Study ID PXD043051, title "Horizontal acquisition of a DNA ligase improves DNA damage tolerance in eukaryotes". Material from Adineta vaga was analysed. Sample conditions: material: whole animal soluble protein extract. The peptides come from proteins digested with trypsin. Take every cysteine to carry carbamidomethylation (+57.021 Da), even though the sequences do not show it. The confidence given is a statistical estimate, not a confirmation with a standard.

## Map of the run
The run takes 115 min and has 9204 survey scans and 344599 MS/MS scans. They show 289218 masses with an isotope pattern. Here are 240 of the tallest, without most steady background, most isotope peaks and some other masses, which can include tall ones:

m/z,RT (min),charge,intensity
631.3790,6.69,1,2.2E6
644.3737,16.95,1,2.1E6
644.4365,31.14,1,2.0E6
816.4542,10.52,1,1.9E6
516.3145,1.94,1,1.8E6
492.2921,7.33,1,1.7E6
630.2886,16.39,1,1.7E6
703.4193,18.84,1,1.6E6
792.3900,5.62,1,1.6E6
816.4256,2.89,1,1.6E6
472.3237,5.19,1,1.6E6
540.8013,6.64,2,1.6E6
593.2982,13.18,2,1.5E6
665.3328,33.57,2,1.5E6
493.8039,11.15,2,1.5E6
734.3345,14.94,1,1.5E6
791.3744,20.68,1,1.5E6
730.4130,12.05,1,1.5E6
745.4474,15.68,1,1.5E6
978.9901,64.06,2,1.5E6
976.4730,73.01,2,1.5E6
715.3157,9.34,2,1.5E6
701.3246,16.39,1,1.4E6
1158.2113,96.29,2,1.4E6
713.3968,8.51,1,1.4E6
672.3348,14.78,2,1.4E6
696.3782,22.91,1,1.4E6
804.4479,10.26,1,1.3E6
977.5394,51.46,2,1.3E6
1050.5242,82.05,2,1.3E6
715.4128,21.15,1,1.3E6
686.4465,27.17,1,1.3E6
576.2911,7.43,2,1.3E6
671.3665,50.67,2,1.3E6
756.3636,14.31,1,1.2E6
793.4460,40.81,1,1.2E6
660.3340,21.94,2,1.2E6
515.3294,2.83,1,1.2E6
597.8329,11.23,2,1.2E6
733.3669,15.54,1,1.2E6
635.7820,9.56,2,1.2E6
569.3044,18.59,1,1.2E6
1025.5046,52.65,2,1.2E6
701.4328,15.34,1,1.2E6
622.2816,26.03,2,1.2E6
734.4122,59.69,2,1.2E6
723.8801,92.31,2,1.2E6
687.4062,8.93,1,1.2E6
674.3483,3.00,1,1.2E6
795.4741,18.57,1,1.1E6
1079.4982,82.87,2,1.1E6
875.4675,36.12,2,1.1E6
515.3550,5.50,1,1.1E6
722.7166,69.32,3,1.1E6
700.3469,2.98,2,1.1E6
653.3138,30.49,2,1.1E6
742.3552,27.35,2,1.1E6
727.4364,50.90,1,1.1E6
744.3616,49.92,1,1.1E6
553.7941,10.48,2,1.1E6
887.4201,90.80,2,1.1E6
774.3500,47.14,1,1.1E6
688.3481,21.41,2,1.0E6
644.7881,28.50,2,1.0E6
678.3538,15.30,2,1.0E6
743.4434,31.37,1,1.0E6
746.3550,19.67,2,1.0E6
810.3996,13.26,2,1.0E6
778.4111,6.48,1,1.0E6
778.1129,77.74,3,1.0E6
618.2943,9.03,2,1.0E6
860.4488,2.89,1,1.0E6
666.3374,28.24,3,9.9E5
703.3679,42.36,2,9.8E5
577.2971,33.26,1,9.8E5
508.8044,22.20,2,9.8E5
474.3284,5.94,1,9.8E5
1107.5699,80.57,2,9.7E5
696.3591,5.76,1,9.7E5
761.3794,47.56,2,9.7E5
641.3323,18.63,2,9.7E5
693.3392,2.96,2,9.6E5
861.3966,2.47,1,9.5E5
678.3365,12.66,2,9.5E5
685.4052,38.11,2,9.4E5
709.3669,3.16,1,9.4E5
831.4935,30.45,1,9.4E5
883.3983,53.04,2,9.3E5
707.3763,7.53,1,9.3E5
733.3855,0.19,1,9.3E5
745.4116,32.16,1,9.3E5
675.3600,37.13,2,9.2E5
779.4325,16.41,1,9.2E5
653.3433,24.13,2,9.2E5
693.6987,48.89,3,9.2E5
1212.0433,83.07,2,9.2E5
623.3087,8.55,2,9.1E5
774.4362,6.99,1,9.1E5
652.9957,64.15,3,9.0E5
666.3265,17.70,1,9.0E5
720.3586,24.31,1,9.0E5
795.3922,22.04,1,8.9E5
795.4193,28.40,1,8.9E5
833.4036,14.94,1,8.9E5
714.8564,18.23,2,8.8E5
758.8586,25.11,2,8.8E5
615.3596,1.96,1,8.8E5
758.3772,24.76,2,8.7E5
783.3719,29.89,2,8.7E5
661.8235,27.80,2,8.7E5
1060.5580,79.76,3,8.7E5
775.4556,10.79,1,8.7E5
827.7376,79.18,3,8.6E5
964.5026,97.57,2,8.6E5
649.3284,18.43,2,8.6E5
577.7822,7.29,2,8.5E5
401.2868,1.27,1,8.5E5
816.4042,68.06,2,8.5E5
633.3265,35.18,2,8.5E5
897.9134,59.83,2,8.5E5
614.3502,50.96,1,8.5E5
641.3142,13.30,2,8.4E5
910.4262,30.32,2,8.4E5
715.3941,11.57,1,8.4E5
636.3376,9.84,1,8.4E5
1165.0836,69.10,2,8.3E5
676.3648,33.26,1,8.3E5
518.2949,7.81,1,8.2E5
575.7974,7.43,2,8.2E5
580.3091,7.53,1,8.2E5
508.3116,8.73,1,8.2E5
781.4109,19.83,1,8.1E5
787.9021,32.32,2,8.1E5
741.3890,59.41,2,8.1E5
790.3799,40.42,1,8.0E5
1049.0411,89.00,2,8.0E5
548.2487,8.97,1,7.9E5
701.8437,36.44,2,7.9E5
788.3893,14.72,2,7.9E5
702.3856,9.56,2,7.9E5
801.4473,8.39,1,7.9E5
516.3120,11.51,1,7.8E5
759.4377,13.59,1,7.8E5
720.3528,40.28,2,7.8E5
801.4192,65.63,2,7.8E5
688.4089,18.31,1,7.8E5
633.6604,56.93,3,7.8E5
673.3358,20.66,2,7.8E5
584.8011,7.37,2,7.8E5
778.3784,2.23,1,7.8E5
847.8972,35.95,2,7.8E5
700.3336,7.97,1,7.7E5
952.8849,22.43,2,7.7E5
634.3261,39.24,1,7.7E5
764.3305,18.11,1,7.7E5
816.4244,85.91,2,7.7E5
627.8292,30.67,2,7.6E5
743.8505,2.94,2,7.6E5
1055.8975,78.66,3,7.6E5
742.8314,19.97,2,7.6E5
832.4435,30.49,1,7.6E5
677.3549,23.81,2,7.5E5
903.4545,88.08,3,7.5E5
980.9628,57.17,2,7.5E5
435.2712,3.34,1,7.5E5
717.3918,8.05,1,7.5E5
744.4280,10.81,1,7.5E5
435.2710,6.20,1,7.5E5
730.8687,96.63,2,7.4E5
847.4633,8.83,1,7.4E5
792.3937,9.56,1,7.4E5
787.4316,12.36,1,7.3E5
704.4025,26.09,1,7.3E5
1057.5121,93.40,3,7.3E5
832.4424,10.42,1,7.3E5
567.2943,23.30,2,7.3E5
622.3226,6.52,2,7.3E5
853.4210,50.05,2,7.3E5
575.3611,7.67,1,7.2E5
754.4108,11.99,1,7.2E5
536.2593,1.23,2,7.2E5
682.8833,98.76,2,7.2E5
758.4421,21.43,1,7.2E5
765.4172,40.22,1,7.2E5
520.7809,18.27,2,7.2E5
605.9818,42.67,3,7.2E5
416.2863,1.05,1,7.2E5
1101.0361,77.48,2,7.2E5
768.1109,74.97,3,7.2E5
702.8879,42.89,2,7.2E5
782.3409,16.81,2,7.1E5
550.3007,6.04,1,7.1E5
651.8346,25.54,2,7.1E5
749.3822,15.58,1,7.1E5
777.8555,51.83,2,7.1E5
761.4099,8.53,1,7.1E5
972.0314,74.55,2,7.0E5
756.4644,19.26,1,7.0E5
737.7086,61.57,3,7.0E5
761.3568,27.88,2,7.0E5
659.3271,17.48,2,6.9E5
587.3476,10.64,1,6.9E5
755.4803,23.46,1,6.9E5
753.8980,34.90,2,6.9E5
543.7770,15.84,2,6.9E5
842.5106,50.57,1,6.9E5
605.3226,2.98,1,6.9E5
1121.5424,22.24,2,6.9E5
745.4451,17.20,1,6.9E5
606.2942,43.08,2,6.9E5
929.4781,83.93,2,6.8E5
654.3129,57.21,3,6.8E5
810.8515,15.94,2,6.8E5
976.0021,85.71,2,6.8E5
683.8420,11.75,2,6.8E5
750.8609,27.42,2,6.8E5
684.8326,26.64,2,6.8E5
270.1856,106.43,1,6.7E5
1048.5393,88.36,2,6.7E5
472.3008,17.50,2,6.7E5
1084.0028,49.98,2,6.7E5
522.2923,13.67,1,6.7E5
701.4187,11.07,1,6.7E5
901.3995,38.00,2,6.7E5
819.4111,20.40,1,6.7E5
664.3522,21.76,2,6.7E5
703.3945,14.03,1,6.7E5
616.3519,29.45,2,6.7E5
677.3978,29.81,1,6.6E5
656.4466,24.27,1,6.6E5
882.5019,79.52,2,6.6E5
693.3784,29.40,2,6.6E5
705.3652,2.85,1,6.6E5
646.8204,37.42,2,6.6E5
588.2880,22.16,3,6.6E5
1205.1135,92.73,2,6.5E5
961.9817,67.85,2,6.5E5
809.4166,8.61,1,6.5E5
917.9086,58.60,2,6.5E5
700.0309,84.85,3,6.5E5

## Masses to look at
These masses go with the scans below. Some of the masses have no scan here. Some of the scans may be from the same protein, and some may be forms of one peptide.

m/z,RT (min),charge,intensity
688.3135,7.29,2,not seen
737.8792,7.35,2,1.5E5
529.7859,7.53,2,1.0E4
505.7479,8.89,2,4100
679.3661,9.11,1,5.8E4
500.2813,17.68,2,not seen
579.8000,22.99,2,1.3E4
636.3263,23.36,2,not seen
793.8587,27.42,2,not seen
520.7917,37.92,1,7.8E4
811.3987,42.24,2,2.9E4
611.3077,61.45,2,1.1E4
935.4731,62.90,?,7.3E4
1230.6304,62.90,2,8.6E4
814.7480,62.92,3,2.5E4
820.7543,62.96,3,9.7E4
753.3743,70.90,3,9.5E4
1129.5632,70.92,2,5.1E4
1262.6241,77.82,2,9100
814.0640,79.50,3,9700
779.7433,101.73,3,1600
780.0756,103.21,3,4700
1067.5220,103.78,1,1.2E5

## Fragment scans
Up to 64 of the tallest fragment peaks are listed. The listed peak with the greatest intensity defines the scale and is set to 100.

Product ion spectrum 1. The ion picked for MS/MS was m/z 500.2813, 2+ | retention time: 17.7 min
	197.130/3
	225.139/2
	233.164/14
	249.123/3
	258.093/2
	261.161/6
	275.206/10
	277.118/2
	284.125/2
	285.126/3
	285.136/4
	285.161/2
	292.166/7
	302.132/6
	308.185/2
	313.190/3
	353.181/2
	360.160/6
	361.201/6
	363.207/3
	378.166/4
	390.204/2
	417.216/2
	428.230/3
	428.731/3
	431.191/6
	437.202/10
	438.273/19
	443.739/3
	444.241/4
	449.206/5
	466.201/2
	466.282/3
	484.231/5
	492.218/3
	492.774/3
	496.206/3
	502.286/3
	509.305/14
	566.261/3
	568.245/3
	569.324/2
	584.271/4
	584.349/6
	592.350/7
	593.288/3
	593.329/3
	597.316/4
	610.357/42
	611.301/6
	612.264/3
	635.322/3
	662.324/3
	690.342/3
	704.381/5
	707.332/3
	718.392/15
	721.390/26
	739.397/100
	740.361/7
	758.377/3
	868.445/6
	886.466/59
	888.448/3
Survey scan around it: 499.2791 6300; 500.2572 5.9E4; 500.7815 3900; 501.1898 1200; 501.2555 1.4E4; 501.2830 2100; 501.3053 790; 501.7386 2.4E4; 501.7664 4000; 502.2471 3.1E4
ID: LFETAYKK, near certain
Annotation: 233.164 is a2; 249.123 is int(FE-CO); 261.161 is b2; 275.206 is y2; 277.118 is int(FE); 292.166 is int(YK); 361.201 is y6-H2O 2+; 378.166 is int(FET); 390.204 is b3; 438.273 is y3; 443.739 is y7 2+; 449.206 is int(FETA); 509.305 is y4; 592.350 is y5-H2O; 593.329 is y5-NH3; 610.357 is y5; 707.332 is b6-H2O; 721.390 is y6-H2O; 739.397 is y6; 868.445 is y7-H2O; 886.466 is y7

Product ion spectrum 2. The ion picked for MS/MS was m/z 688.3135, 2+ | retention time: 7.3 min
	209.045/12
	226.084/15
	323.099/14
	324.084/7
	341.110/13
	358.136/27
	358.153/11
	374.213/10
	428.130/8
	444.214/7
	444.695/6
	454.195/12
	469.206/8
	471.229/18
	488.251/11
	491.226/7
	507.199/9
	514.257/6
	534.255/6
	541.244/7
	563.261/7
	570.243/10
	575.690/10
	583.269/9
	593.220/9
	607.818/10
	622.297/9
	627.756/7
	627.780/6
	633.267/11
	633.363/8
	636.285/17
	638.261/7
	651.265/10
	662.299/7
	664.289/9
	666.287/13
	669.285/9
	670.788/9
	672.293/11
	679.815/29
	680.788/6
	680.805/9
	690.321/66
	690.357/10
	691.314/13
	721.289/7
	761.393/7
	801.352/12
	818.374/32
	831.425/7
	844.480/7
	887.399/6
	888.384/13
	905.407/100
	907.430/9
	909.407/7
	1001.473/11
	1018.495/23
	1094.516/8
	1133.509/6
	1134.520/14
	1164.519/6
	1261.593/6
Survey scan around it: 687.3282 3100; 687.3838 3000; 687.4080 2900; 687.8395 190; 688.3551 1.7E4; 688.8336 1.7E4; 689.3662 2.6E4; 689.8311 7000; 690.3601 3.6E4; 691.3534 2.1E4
ID: NQDLSQSDNQAR, near certain
Annotation: 226.084 is b2-NH3; 341.110 is b3-NH3; 358.136 is b3; 374.213 is y3; 444.695 is y8-NH3 2+; 454.195 is b4-NH3; 471.229 is b4; 488.251 is y4; 622.297 is y11-H2O 2+; 669.285 is b6-NH3; 672.293 is y6-H2O; 690.321 is y6; 801.352 is y7-NH3; 818.374 is y7; 887.399 is y8-H2O; 888.384 is b8; 905.407 is y8; 1001.473 is y9-NH3; 1018.495 is y9; 1133.509 is y10; 1261.593 is y11

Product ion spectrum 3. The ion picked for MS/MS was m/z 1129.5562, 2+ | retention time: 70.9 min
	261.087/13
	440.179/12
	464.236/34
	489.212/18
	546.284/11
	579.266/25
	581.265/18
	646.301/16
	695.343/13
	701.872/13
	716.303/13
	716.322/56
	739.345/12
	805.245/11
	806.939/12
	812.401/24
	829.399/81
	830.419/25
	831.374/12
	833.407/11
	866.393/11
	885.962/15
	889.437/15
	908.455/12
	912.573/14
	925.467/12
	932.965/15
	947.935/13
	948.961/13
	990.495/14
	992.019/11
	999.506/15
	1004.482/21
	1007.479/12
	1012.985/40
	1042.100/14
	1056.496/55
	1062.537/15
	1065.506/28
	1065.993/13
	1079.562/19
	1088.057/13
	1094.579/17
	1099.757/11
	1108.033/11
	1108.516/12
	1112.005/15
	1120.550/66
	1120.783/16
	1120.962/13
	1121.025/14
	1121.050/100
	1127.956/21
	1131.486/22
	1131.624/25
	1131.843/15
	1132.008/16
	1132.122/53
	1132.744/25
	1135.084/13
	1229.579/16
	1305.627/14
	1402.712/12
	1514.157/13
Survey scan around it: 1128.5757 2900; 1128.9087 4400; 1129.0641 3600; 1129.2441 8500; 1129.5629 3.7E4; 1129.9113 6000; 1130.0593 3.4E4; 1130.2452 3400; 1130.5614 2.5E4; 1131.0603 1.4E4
ID: EMVEEVNRIESILHDTESK, very likely
Annotation: 261.087 is b2; 464.236 is y4; 579.266 is y5; 716.322 is y6; 829.399 is y7; 889.437 is b15-NH3 2+; 925.467 is y8-NH3; 990.495 is y17-H2O 2+; 999.506 is y17 2+; 1004.482 is b17-NH3 2+; 1012.985 is b17 2+; 1056.496 is b18 2+; 1120.550 is precursor-H2O 2+; 1121.050 is precursor-NH3 2+; 1229.579 is b10

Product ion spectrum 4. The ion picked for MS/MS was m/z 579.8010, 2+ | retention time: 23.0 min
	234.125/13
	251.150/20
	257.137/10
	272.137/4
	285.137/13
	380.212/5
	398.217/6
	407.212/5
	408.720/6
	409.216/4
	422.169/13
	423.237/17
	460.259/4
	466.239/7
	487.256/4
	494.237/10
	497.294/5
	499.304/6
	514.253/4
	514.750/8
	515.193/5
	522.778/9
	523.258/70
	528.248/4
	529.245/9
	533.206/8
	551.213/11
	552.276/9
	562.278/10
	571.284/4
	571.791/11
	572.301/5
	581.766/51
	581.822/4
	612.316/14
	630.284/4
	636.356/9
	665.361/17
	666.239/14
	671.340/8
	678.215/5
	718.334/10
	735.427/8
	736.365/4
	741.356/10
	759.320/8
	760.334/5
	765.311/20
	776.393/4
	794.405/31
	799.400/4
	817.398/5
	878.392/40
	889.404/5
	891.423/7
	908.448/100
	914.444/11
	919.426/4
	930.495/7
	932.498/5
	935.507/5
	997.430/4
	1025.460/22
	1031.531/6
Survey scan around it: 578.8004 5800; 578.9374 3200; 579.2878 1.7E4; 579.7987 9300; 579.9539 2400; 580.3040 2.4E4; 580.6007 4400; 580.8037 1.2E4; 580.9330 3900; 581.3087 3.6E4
ID: LHNEIETFR, near certain
Annotation: 251.150 is b2; 423.237 is y3; 466.239 is a4; 494.237 is b4; 514.253 is y8-H2O 2+; 514.750 is y8-NH3 2+; 523.258 is y8 2+; 552.276 is y4; 571.284 is precursor-NH3 2+; 665.361 is y5; 736.365 is b6; 776.393 is y6-H2O; 794.405 is y6; 891.423 is y7-NH3; 908.448 is y7

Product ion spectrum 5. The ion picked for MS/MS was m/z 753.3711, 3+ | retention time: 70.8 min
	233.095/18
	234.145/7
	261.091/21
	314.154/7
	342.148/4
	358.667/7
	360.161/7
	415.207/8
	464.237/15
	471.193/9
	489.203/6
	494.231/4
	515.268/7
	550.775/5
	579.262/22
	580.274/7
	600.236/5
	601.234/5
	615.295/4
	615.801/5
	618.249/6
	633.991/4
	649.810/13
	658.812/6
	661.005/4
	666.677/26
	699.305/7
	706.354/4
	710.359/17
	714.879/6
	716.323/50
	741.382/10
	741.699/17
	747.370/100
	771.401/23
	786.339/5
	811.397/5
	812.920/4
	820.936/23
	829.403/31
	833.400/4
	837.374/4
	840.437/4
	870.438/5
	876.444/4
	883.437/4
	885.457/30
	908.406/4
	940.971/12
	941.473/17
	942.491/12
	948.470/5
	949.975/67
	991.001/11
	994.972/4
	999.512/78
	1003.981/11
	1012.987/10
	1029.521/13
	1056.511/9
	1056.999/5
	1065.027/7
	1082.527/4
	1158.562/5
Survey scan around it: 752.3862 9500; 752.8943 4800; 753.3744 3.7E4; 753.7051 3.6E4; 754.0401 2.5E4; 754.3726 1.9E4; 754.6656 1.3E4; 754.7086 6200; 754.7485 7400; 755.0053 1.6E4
Same neutral mass as scan 3, at another charge and at about the same time. Shared peaks include that scan's b2, b17 2+, b18 2+, y4, y5, y6, y7 and y17 2+.
ID: EMVEEVNRIESILHDTESK, near certain
Annotation: 233.095 is a2; 234.145 is y2; 261.091 is b2; 342.148 is b3-H2O; 358.667 is y6 2+; 360.161 is b3; 415.207 is y7 2+; 464.237 is y4; 471.193 is b4-H2O; 489.203 is b4; 494.231 is b8 2+; 515.268 is y9 2+; 550.775 is b9 2+; 579.262 is y5; 600.236 is b5-H2O; 615.295 is b10 2+; 615.801 is b10 2+ isotope; 618.249 is b5; 649.810 is b11-H2O 2+; 658.812 is b11 2+; 666.677 is y17 3+; 699.305 is b6-H2O; 706.354 is b12-H2O 2+; 710.359 is y18 3+; 716.323 is y6; 747.370 is precursor-H2O 3+; 771.401 is y13 2+; 811.397 is y7-H2O; 820.936 is y14 2+; 829.403 is y7; 840.437 is b14 2+; 876.444 is y15-H2O 2+; 885.457 is y15 2+; 940.971 is y16-H2O 2+; 941.473 is y16-NH3 2+; 942.491 is y8; 948.470 is b16 2+; 949.975 is y16 2+; 991.001 is y17-NH3 2+; 999.512 is y17 2+; 1003.981 is b17-H2O 2+; 1012.987 is b17 2+; 1029.521 is y9; 1056.511 is b18 2+; 1065.027 is y18 2+; 1082.527 is b9-H2O; 1158.562 is y10

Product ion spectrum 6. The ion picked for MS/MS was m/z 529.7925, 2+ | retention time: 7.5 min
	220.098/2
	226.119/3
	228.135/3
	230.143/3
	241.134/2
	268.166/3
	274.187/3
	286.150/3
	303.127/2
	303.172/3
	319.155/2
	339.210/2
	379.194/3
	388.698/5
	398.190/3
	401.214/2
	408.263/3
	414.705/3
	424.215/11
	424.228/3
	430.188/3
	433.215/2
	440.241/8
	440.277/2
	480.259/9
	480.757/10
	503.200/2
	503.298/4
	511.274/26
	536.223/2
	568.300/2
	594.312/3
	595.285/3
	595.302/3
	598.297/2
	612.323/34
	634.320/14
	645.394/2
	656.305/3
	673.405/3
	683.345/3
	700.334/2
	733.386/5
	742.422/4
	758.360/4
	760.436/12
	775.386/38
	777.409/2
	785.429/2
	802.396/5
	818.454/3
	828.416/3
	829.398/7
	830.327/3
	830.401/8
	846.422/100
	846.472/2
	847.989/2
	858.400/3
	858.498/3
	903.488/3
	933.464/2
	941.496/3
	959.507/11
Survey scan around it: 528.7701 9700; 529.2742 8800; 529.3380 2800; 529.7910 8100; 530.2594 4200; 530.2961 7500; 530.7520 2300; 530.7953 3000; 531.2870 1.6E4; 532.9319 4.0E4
ID: VLAYTAHQR, near certain
Annotation: 286.150 is y2-NH3; 379.194 is y6-H2O 2+; 414.705 is y7-H2O 2+; 440.241 is y3; 480.259 is y8 2+; 480.757 is y8 2+ isotope; 511.274 is y4; 594.312 is y5-H2O; 595.302 is y5-NH3; 612.323 is y5; 758.360 is y6-NH3; 775.386 is y6; 828.416 is y7-H2O; 829.398 is y7-NH3; 846.422 is y7; 941.496 is y8-H2O; 959.507 is y8

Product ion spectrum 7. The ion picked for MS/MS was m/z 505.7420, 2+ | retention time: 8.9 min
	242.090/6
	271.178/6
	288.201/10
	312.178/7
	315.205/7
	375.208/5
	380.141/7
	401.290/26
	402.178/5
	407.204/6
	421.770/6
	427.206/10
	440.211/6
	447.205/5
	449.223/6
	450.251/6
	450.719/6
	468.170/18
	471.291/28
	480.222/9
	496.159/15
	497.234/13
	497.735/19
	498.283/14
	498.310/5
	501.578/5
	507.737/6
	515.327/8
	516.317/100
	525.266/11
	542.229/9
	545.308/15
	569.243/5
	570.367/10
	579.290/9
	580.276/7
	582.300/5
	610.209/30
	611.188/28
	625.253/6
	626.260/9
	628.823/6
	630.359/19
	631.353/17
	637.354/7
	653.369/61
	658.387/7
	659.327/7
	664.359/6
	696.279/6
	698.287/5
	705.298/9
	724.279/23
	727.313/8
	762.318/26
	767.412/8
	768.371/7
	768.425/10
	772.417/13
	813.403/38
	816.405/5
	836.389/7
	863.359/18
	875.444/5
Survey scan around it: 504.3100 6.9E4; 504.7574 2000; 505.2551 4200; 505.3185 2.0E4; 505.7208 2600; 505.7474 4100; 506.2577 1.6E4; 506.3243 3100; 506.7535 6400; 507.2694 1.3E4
ID: QS(-h2o)CHDLLR, likely
Annotation: 271.178 is y2-NH3; 288.201 is y2; 401.290 is y3; 407.204 is y6 2+; 497.234 is precursor-NH3 2+; 498.310 is y4-H2O; 516.317 is y4; 610.209 is b5; 653.369 is y5; 813.403 is y6

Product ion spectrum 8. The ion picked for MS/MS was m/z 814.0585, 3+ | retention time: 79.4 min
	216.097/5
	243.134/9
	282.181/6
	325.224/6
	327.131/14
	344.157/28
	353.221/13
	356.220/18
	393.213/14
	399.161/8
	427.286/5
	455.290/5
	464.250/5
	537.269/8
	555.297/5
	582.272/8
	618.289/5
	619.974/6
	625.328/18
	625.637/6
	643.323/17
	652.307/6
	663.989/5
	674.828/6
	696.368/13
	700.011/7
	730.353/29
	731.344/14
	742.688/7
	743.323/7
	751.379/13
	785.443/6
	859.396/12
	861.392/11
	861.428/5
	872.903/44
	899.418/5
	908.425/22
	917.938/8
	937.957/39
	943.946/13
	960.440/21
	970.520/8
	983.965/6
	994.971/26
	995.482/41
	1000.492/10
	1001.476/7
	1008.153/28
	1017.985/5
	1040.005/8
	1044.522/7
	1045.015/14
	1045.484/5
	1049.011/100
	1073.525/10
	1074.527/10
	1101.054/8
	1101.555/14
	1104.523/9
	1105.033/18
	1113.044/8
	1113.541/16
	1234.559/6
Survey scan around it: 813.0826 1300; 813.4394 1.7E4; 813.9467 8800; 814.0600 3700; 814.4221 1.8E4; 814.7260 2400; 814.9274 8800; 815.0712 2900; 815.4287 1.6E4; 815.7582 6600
ID: SQQPIAAPWDLCITESPFDHK, near certain
Annotation: 216.097 is b2; 282.181 is int(PIA); 327.131 is b3-NH3; 344.157 is b3; 353.221 is int(PIAA); 537.269 is y9 2+; 625.328 is b6; 643.323 is y5; 696.368 is b7; 730.353 is y6; 731.344 is y12 2+; 859.396 is y7; 872.903 is y14 2+; 899.418 is y15-H2O 2+; 908.425 is y15 2+; 943.946 is y16 2+; 960.440 is y8; 1000.492 is y17 2+; 1040.005 is y18-H2O 2+; 1049.011 is y18 2+; 1073.525 is y9; 1074.527 is y9 isotope; 1104.523 is y19-NH3 2+; 1105.033 is y19-NH3 2+ isotope; 1113.044 is y19 2+; 1113.541 is y19 2+ isotope

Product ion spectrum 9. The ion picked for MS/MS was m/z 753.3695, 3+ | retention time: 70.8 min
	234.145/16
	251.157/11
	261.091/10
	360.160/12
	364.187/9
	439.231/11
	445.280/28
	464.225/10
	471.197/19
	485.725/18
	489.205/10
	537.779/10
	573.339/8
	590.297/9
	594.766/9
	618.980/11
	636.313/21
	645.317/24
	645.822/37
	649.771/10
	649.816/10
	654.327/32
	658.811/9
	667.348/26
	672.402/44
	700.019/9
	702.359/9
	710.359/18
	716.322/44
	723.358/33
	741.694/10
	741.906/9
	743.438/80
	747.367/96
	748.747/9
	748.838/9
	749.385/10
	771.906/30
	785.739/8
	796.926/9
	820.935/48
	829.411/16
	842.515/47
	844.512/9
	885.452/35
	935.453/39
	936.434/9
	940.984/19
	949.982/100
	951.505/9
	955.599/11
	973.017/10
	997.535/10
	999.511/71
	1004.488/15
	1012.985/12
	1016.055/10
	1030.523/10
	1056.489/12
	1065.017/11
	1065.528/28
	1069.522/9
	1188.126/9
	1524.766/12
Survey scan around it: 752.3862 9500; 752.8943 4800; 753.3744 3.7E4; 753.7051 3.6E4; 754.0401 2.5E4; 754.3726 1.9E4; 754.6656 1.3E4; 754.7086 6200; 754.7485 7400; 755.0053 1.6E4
The same precursor as scan 5 and at about the same time. Recurring here: that scan's y6, y7, y14 2+, y15 2+, y16 2+, y17 2+, y18 2+ and y18 3+.
ID: EMVEEVNRIESILHDTESK, near certain
Annotation: 234.145 is y2; 261.091 is b2; 360.160 is b3; 471.197 is b4-H2O; 485.725 is b8-NH3 2+; 489.205 is b4; 649.816 is b11-H2O 2+; 658.811 is b11 2+; 710.359 is y18 3+; 716.322 is y6; 747.367 is precursor-H2O 3+; 771.906 is b13 2+; 820.935 is y14 2+; 829.411 is y7; 885.452 is y15 2+; 940.984 is y16-H2O 2+; 949.982 is y16 2+; 999.511 is y17 2+; 1004.488 is b17-NH3 2+; 1012.985 is b17 2+; 1056.489 is b18 2+; 1065.017 is y18 2+; 1524.766 is b13-H2O

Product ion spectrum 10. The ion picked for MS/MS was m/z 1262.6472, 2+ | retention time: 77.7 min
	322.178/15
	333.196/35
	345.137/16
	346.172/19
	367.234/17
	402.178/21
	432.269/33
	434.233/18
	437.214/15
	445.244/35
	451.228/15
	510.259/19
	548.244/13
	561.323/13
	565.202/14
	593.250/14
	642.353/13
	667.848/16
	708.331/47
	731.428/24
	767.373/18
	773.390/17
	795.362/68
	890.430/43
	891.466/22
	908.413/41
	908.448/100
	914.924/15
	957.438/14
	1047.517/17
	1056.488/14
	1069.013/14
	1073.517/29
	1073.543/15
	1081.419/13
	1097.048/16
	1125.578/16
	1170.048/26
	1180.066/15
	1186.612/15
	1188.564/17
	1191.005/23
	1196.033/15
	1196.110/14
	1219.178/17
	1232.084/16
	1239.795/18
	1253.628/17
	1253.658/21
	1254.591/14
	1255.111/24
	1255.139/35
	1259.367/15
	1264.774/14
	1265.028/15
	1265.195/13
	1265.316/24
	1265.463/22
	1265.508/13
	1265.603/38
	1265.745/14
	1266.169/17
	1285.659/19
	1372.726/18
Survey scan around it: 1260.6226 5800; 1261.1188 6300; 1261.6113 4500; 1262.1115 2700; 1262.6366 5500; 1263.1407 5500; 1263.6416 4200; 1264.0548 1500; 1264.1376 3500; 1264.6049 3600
ID: HAVEE(me)QSLPFTVVNDNGLQVWK, long shot / HAVE(me)EQSLPFTVVNDNGLQVWK, long shot
Annotation under the best match: 333.196 is y2; 432.269 is y3; 437.214 is b4; 445.244 is int(SLPF); 667.848 is b12-H2O 2+; 708.331 is b6; 767.373 is a7; 795.362 is b7; 890.430 is b8-H2O; 908.448 is b8; 1073.543 is y9; 1253.628 is b11; 1253.658 is y11-H2O; 1372.726 is y12

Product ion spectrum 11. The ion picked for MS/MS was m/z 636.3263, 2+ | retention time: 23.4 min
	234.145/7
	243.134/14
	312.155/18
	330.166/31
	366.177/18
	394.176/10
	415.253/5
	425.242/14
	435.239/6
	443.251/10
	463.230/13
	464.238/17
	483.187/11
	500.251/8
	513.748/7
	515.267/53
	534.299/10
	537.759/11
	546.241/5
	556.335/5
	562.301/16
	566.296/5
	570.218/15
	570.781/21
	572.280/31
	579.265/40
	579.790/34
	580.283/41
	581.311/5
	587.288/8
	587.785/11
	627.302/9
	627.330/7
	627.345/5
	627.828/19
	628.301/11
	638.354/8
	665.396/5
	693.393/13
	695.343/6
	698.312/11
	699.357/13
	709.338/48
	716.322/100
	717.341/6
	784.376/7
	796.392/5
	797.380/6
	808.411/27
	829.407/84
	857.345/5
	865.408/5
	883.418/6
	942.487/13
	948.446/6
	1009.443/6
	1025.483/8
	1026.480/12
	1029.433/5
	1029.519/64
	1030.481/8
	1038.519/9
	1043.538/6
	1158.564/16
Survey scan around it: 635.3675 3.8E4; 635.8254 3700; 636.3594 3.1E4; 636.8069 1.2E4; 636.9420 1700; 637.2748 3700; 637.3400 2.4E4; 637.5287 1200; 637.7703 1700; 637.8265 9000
Against scan 9, this peptide measures about 986.45 Da lighter. Recurring here: scan 9's y2, y6 and y7.
ID: IESILHDTESK, near certain
Annotation: 234.145 is y2; 243.134 is b2; 312.155 is b3-H2O; 330.166 is b3; 366.177 is int(LHD); 415.253 is a4; 425.242 is b4-H2O; 443.251 is b4; 463.230 is y8-NH3 2+; 464.238 is y4; 483.187 is int(HDTE); 515.267 is y9 2+; 556.335 is b5; 570.781 is y10-H2O 2+; 579.265 is y5; 579.790 is y10 2+; 627.330 is precursor-H2O 2+; 665.396 is a6; 693.393 is b6; 698.312 is y6-H2O; 716.322 is y6; 808.411 is b7; 829.407 is y7; 942.487 is y8; 1029.519 is y9; 1038.519 is b9; 1158.564 is y10

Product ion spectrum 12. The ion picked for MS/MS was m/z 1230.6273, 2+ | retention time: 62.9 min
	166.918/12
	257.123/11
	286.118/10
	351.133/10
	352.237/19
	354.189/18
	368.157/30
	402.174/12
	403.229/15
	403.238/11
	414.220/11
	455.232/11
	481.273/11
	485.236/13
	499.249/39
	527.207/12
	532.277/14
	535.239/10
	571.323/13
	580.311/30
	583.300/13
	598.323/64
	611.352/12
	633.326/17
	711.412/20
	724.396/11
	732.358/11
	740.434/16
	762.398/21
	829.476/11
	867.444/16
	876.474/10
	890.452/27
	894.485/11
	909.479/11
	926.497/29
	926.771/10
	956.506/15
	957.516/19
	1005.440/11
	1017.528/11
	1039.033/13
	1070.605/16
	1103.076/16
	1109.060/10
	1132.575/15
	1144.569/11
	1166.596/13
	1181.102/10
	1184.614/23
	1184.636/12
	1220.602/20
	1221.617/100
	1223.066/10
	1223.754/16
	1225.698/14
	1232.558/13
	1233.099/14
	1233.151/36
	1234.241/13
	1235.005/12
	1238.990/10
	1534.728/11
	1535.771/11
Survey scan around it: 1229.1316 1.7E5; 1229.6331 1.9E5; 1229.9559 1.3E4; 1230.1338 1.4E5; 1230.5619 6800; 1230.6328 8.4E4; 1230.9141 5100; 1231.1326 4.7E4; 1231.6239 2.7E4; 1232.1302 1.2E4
ID: EQQIVIQSSGGLSKDEIENMVR, very likely
Annotation: 368.157 is b3-H2O; 499.249 is b4; 580.311 is b5-H2O; 598.323 is b5; 711.412 is b6; 890.452 is y7; 909.479 is b8-NH3; 926.497 is b8; 1220.602 is y10; 1221.617 is precursor-H2O 2+; 1534.728 is y14

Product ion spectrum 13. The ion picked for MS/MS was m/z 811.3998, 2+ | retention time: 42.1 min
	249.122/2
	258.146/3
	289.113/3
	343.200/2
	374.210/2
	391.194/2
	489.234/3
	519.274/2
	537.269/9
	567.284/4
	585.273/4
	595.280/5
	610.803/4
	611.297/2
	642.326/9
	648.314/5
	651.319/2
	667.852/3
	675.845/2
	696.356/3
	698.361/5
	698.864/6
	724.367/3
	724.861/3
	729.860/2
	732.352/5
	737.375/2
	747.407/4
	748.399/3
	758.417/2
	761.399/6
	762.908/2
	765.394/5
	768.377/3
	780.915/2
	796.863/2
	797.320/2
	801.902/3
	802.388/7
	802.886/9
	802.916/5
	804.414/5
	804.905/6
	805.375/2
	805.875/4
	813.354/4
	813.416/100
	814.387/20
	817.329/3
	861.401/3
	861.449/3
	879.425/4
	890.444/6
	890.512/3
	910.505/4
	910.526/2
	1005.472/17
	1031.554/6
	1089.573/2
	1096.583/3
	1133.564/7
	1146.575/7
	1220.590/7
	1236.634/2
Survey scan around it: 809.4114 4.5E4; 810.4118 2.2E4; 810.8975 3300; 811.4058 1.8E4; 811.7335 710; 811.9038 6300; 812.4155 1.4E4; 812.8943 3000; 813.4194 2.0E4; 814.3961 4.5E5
ID: SSGGLSKDEIENMVR, near certain
Annotation: 258.146 is int(GLS); 289.113 is b4; 489.234 is b6; 519.274 is y4; 567.284 is y9 2+; 610.803 is y10 2+; 648.314 is y5; 724.367 is y13 2+; 732.352 is b8; 761.399 is y6; 802.388 is precursor-H2O 2+; 802.886 is precursor-NH3 2+; 861.401 is b9; 890.444 is y7; 1005.472 is y8; 1133.564 is y9; 1220.590 is y10

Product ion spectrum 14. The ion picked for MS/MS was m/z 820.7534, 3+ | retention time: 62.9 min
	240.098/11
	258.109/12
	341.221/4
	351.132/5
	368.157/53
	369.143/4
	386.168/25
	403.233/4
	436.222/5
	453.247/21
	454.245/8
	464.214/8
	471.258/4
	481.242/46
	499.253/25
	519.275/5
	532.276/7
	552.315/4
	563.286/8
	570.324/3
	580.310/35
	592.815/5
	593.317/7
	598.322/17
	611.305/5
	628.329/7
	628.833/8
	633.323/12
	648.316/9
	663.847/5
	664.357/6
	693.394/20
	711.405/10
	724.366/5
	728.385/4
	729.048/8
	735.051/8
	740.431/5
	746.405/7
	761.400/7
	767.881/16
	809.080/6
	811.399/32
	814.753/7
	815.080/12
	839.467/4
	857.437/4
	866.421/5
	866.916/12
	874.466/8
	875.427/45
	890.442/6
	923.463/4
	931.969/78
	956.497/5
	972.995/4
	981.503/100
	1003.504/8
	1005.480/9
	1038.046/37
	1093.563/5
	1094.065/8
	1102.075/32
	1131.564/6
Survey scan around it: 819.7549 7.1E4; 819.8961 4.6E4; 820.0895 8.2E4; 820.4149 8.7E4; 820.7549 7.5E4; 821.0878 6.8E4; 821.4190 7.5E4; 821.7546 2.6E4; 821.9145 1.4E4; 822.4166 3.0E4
The same neutral mass as scan 12, at another charge and at about the same time. The peaks in common include scan 12's b4, b5, b6 and y7.
ID: EQQIVIQSSGGLSKDEIENMVR, near certain
Annotation: 240.098 is b2-H2O; 258.109 is b2; 341.221 is int(QIV); 368.157 is b3-H2O; 369.143 is b3-NH3; 386.168 is b3; 471.258 is a4; 481.242 is b4-H2O; 499.253 is b4; 519.275 is y4; 570.324 is a5; 580.310 is b5-H2O; 598.322 is b5; 648.316 is y5; 693.394 is b6-H2O; 711.405 is b6; 724.366 is y13 2+; 735.051 is y20 3+; 761.400 is y6; 767.881 is y14 2+; 811.399 is y15 2+; 814.753 is precursor-H2O 3+; 815.080 is precursor-NH3 3+; 839.467 is b7; 866.421 is y16-H2O 2+; 866.916 is y16-NH3 2+; 875.427 is y16 2+; 890.442 is y7; 923.463 is y17-NH3 2+; 931.969 is y17 2+; 972.995 is y18-NH3 2+; 981.503 is y18 2+; 1038.046 is y19 2+; 1093.563 is y20-NH3 2+; 1094.065 is y20-NH3 2+ isotope; 1102.075 is y20 2+

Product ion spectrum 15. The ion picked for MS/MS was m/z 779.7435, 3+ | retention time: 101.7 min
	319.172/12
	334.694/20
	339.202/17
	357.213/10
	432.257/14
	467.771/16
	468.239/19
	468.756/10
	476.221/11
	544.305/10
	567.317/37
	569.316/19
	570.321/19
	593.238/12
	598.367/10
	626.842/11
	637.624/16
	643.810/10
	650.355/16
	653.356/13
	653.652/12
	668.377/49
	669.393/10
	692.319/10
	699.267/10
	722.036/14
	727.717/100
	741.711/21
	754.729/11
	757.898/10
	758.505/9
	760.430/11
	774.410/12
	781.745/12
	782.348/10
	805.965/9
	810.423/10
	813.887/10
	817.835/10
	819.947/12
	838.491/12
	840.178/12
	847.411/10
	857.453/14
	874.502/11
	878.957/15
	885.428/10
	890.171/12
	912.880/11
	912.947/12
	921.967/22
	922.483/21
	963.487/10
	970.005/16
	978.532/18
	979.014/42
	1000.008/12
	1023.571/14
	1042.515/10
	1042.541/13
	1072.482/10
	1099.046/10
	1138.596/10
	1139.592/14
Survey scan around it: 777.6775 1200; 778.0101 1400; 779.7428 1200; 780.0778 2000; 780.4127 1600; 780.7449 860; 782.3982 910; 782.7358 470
ID: GVPQIEVTFDIDANGIVHVSAR, very likely
Annotation: 334.694 is y6 2+; 339.202 is int(PQI); 432.257 is y4; 467.771 is y9-H2O 2+; 567.317 is int(PQIEV); 569.316 is y5; 668.377 is y6; 727.717 is y20 3+; 838.491 is y8; 857.453 is y16 2+; 921.967 is y17 2+; 970.005 is y18-NH3 2+; 1023.571 is y10; 1042.541 is y19 2+; 1138.596 is y11

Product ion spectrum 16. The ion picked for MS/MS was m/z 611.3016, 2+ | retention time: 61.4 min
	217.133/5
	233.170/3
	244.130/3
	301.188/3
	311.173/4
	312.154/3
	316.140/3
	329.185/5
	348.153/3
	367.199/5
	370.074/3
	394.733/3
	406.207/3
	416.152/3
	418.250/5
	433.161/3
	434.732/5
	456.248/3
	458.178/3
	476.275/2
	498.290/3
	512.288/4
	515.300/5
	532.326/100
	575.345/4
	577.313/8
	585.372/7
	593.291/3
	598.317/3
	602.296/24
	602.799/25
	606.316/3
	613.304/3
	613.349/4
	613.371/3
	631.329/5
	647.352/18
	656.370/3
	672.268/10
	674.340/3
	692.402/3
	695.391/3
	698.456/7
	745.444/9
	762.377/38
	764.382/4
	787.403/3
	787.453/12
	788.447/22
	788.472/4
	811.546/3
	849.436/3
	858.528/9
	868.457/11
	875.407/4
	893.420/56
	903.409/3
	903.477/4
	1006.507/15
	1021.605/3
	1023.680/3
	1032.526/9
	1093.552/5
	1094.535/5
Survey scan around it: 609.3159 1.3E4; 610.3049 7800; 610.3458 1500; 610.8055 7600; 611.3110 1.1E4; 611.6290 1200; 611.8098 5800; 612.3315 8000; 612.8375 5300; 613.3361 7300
ID: unknown

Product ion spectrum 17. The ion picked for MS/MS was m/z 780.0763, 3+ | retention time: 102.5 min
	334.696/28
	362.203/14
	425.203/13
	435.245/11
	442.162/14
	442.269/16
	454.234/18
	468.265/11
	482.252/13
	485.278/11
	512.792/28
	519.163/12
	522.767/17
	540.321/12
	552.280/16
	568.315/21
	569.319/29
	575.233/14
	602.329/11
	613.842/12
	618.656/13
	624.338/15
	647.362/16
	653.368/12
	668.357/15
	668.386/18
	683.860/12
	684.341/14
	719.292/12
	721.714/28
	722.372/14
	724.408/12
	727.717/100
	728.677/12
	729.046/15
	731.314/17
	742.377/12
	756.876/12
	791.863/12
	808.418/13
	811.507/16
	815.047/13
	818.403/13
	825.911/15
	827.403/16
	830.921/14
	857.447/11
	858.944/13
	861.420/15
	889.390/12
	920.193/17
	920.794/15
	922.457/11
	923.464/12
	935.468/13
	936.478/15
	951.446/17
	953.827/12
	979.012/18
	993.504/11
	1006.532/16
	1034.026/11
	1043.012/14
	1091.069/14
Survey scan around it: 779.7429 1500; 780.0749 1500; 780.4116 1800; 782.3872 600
ID: GVPQIEVTFDIDAN(deam)GIVHVSAR, toss-up / GVPQIEVTFDIDANGIVHVSAR as its M+1 isotope, long shot
Annotation under the best match: 334.696 is y6 2+; 468.265 is y9-H2O 2+; 552.280 is y5-NH3; 569.319 is y5; 624.338 is b6; 668.386 is y6; 684.341 is y13 2+; 808.418 is y15 2+; 922.457 is y17 2+; 936.478 is y9-NH3; 979.012 is y18 2+; 1006.532 is y10-H2O; 1034.026 is y19-H2O 2+

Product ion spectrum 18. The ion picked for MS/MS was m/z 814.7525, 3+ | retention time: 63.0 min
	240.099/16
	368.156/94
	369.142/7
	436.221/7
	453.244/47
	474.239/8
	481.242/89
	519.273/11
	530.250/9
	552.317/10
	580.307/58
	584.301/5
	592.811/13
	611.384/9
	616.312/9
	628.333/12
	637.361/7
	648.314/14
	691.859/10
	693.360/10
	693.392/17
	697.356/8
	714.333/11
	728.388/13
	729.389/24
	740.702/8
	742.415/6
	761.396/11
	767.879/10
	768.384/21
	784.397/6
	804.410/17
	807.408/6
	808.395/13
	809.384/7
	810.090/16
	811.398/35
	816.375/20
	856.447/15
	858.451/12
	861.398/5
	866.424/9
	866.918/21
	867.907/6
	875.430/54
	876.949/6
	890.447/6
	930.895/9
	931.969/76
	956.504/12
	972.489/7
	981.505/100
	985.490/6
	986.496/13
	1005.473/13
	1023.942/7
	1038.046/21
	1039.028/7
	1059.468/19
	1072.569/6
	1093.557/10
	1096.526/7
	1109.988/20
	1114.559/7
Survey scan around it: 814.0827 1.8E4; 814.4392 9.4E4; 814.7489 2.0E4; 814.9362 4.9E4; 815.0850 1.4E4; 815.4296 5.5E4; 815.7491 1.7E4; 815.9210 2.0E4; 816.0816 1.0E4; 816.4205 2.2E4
Compared with scan 14, this peptide measures about 18.00 Da lighter. The peaks in common include that scan's y6, y7, y14 2+, y15 2+, y16 2+, y17 2+, y18 2+ and y19 2+. Shifted by that mass: scan 14's b2 to 240.099, b3 to 368.156, b4 to 481.242, b5 to 580.307, b6 to 693.392.
ID: (pyro)-EQQIVIQSSGGLSKDEIENMVR, likely
Annotation: 240.099 is b2; 368.156 is b3; 453.244 is a4; 481.242 is b4; 519.273 is y4; 552.317 is a5; 580.307 is b5; 648.314 is y5; 693.392 is b6; 761.396 is y6; 767.879 is y14 2+; 768.384 is b15-NH3 2+; 811.398 is y15 2+; 866.424 is y16-H2O 2+; 866.918 is y16-NH3 2+; 875.430 is y16 2+; 890.447 is y7; 931.969 is y17 2+; 972.489 is y18-H2O 2+; 981.505 is y18 2+; 1005.473 is y8; 1038.046 is y19 2+; 1093.557 is y20-NH3 2+

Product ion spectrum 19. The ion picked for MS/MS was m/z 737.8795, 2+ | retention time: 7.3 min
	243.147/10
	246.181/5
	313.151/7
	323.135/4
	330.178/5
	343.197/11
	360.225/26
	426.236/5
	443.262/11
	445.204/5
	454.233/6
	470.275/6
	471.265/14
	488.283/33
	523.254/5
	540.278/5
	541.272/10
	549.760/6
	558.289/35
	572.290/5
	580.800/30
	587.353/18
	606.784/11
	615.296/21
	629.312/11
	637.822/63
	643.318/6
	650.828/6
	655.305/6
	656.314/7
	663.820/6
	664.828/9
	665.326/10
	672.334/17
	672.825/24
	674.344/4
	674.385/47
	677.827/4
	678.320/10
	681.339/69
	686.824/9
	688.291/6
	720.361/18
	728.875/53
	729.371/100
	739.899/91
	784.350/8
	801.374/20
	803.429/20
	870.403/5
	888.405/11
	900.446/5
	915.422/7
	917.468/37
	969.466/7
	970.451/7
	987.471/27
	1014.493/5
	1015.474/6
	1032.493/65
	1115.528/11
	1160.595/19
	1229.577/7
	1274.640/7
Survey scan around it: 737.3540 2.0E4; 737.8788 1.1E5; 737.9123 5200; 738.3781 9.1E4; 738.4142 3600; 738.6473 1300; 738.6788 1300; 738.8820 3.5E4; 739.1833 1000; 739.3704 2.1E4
ID: LSNKDNETPQ(deam)SIK, very likely
Annotation: 243.147 is int(NK); 426.236 is b4-NH3; 443.262 is b4; 540.278 is b5-H2O; 541.272 is b5-NH3; 558.289 is b5; 572.290 is y10-NH3 2+; 580.800 is y10 2+; 629.312 is y11-NH3 2+; 637.822 is y11 2+; 655.305 is b6-NH3; 656.314 is b12-NH3 2+; 664.828 is b12 2+; 665.326 is b12 2+ isotope; 672.334 is b6; 672.825 is y12-NH3 2+; 674.385 is y6; 681.339 is y12 2+; 728.875 is precursor-H2O 2+; 729.371 is precursor-NH3 2+; 784.350 is b7-NH3; 801.374 is b7; 803.429 is y7; 900.446 is y8-NH3; 917.468 is y8; 1014.493 is y9-H2O; 1015.474 is y9-NH3; 1032.493 is y9; 1160.595 is y10; 1274.640 is y11

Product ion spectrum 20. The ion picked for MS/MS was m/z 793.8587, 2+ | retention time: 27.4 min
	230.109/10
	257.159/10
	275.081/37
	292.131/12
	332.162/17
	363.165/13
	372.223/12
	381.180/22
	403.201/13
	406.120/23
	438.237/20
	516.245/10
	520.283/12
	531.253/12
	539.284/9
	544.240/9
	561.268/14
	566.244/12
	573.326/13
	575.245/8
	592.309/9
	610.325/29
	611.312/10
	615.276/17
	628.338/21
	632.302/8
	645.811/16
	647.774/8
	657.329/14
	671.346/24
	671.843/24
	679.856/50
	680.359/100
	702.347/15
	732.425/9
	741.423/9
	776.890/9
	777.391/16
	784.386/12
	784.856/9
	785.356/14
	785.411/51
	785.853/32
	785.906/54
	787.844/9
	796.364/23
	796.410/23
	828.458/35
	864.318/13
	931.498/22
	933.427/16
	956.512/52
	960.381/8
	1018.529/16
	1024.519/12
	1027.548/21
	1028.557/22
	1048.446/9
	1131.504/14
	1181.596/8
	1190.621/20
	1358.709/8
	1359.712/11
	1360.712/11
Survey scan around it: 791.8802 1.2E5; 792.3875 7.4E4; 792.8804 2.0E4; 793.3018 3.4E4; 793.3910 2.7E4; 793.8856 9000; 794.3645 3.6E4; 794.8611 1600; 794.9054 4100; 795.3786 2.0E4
ID: CNMYSHALATYQK, near certain
Annotation: 257.159 is y2-H2O; 275.081 is b2; 406.120 is b3; 438.237 is y3; 539.284 is y4; 566.244 is b10-H2O 2+; 575.245 is b10 2+; 592.309 is y5-H2O; 610.325 is y5; 647.774 is b11-H2O 2+; 784.856 is precursor-H2O 2+; 785.356 is precursor-NH3 2+; 864.318 is b7; 931.498 is y8; 960.381 is b8-NH3; 1018.529 is y9; 1048.446 is b9; 1181.596 is y10

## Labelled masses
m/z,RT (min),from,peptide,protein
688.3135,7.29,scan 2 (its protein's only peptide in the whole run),NQDLSQSDNQAR,DNA replication licensing factor MCM3 (A0A819CT40) (rests on one peptide)
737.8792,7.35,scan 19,LSNKDNETPQ(deam)SIK,Uncharacterized protein (A0A814BJ95)
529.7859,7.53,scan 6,VLAYTAHQR,AH domain-containing protein (A0A814L099)
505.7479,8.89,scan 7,QS(-h2o)CHDLLR (uncertain),"AH domain-containing protein (A0A814L099), if the peptide is right"
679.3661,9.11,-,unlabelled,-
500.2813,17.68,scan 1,LFETAYKK,Uncharacterized protein (A0A814BJ95)
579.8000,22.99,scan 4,LHNEIETFR,AH domain-containing protein (A0A814L099)
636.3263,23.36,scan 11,IESILHDTESK,Uncharacterized protein (A0A814BJ95)
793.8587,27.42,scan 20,CNMYSHALATYQK,AH domain-containing protein (A0A814L099)
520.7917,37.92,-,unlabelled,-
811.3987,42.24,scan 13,SSGGLSKDEIENMVR,Uncharacterized protein (A0A814BJ95)
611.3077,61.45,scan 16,unlabelled,-
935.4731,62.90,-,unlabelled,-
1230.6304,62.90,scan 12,EQQIVIQSSGGLSKDEIENMVR,Uncharacterized protein (A0A814BJ95)
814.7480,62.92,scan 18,(pyro)-EQQIVIQSSGGLSKDEIENMVR (uncertain),"Uncharacterized protein (A0A814BJ95), if the peptide is right"
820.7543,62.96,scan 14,EQQIVIQSSGGLSKDEIENMVR,Uncharacterized protein (A0A814BJ95)
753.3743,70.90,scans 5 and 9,EMVEEVNRIESILHDTESK,Uncharacterized protein (A0A814BJ95)
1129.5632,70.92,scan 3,EMVEEVNRIESILHDTESK,Uncharacterized protein (A0A814BJ95)
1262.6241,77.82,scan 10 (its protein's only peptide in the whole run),HAVEE(me)QSLPFTVVNDNGLQVWK (only a guess),"NHL repeat-containing protein 2 (A0A814X3R4), if the peptide is right (rests on one peptide)"
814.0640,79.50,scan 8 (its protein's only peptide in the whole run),SQQPIAAPWDLCITESPFDHK,NHL repeat-containing protein 2 (A0A814X3R4) (rests on one peptide)
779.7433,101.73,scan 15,GVPQIEVTFDIDANGIVHVSAR,Uncharacterized protein (A0A814BJ95)
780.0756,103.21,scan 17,GVPQIEVTFDIDAN(deam)GIVHVSAR (only a guess),"Uncharacterized protein (A0A814BJ95), if the peptide is right"
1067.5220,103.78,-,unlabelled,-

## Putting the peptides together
- Scans 1, 3, 5, 9, 11, 12, 13, 14, 15 and 19: 7 peptides of Uncharacterized protein (EDS130_LOCUS11173, A0A814BJ95, Adineta ricciae). These scans cover residues 516-537, 544-565, 579-597, 624-636 and 649-656 of its 693 residues. Scans 17 and 18 may belong here too.
- Scans 4, 6 and 20: 3 peptides of AH domain-containing protein (EDS130_LOCUS17833, A0A814L099, Adineta ricciae). These scans cover residues 115-123, 133-141 and 218-230 of its 501 residues. Scan 7 may belong here too.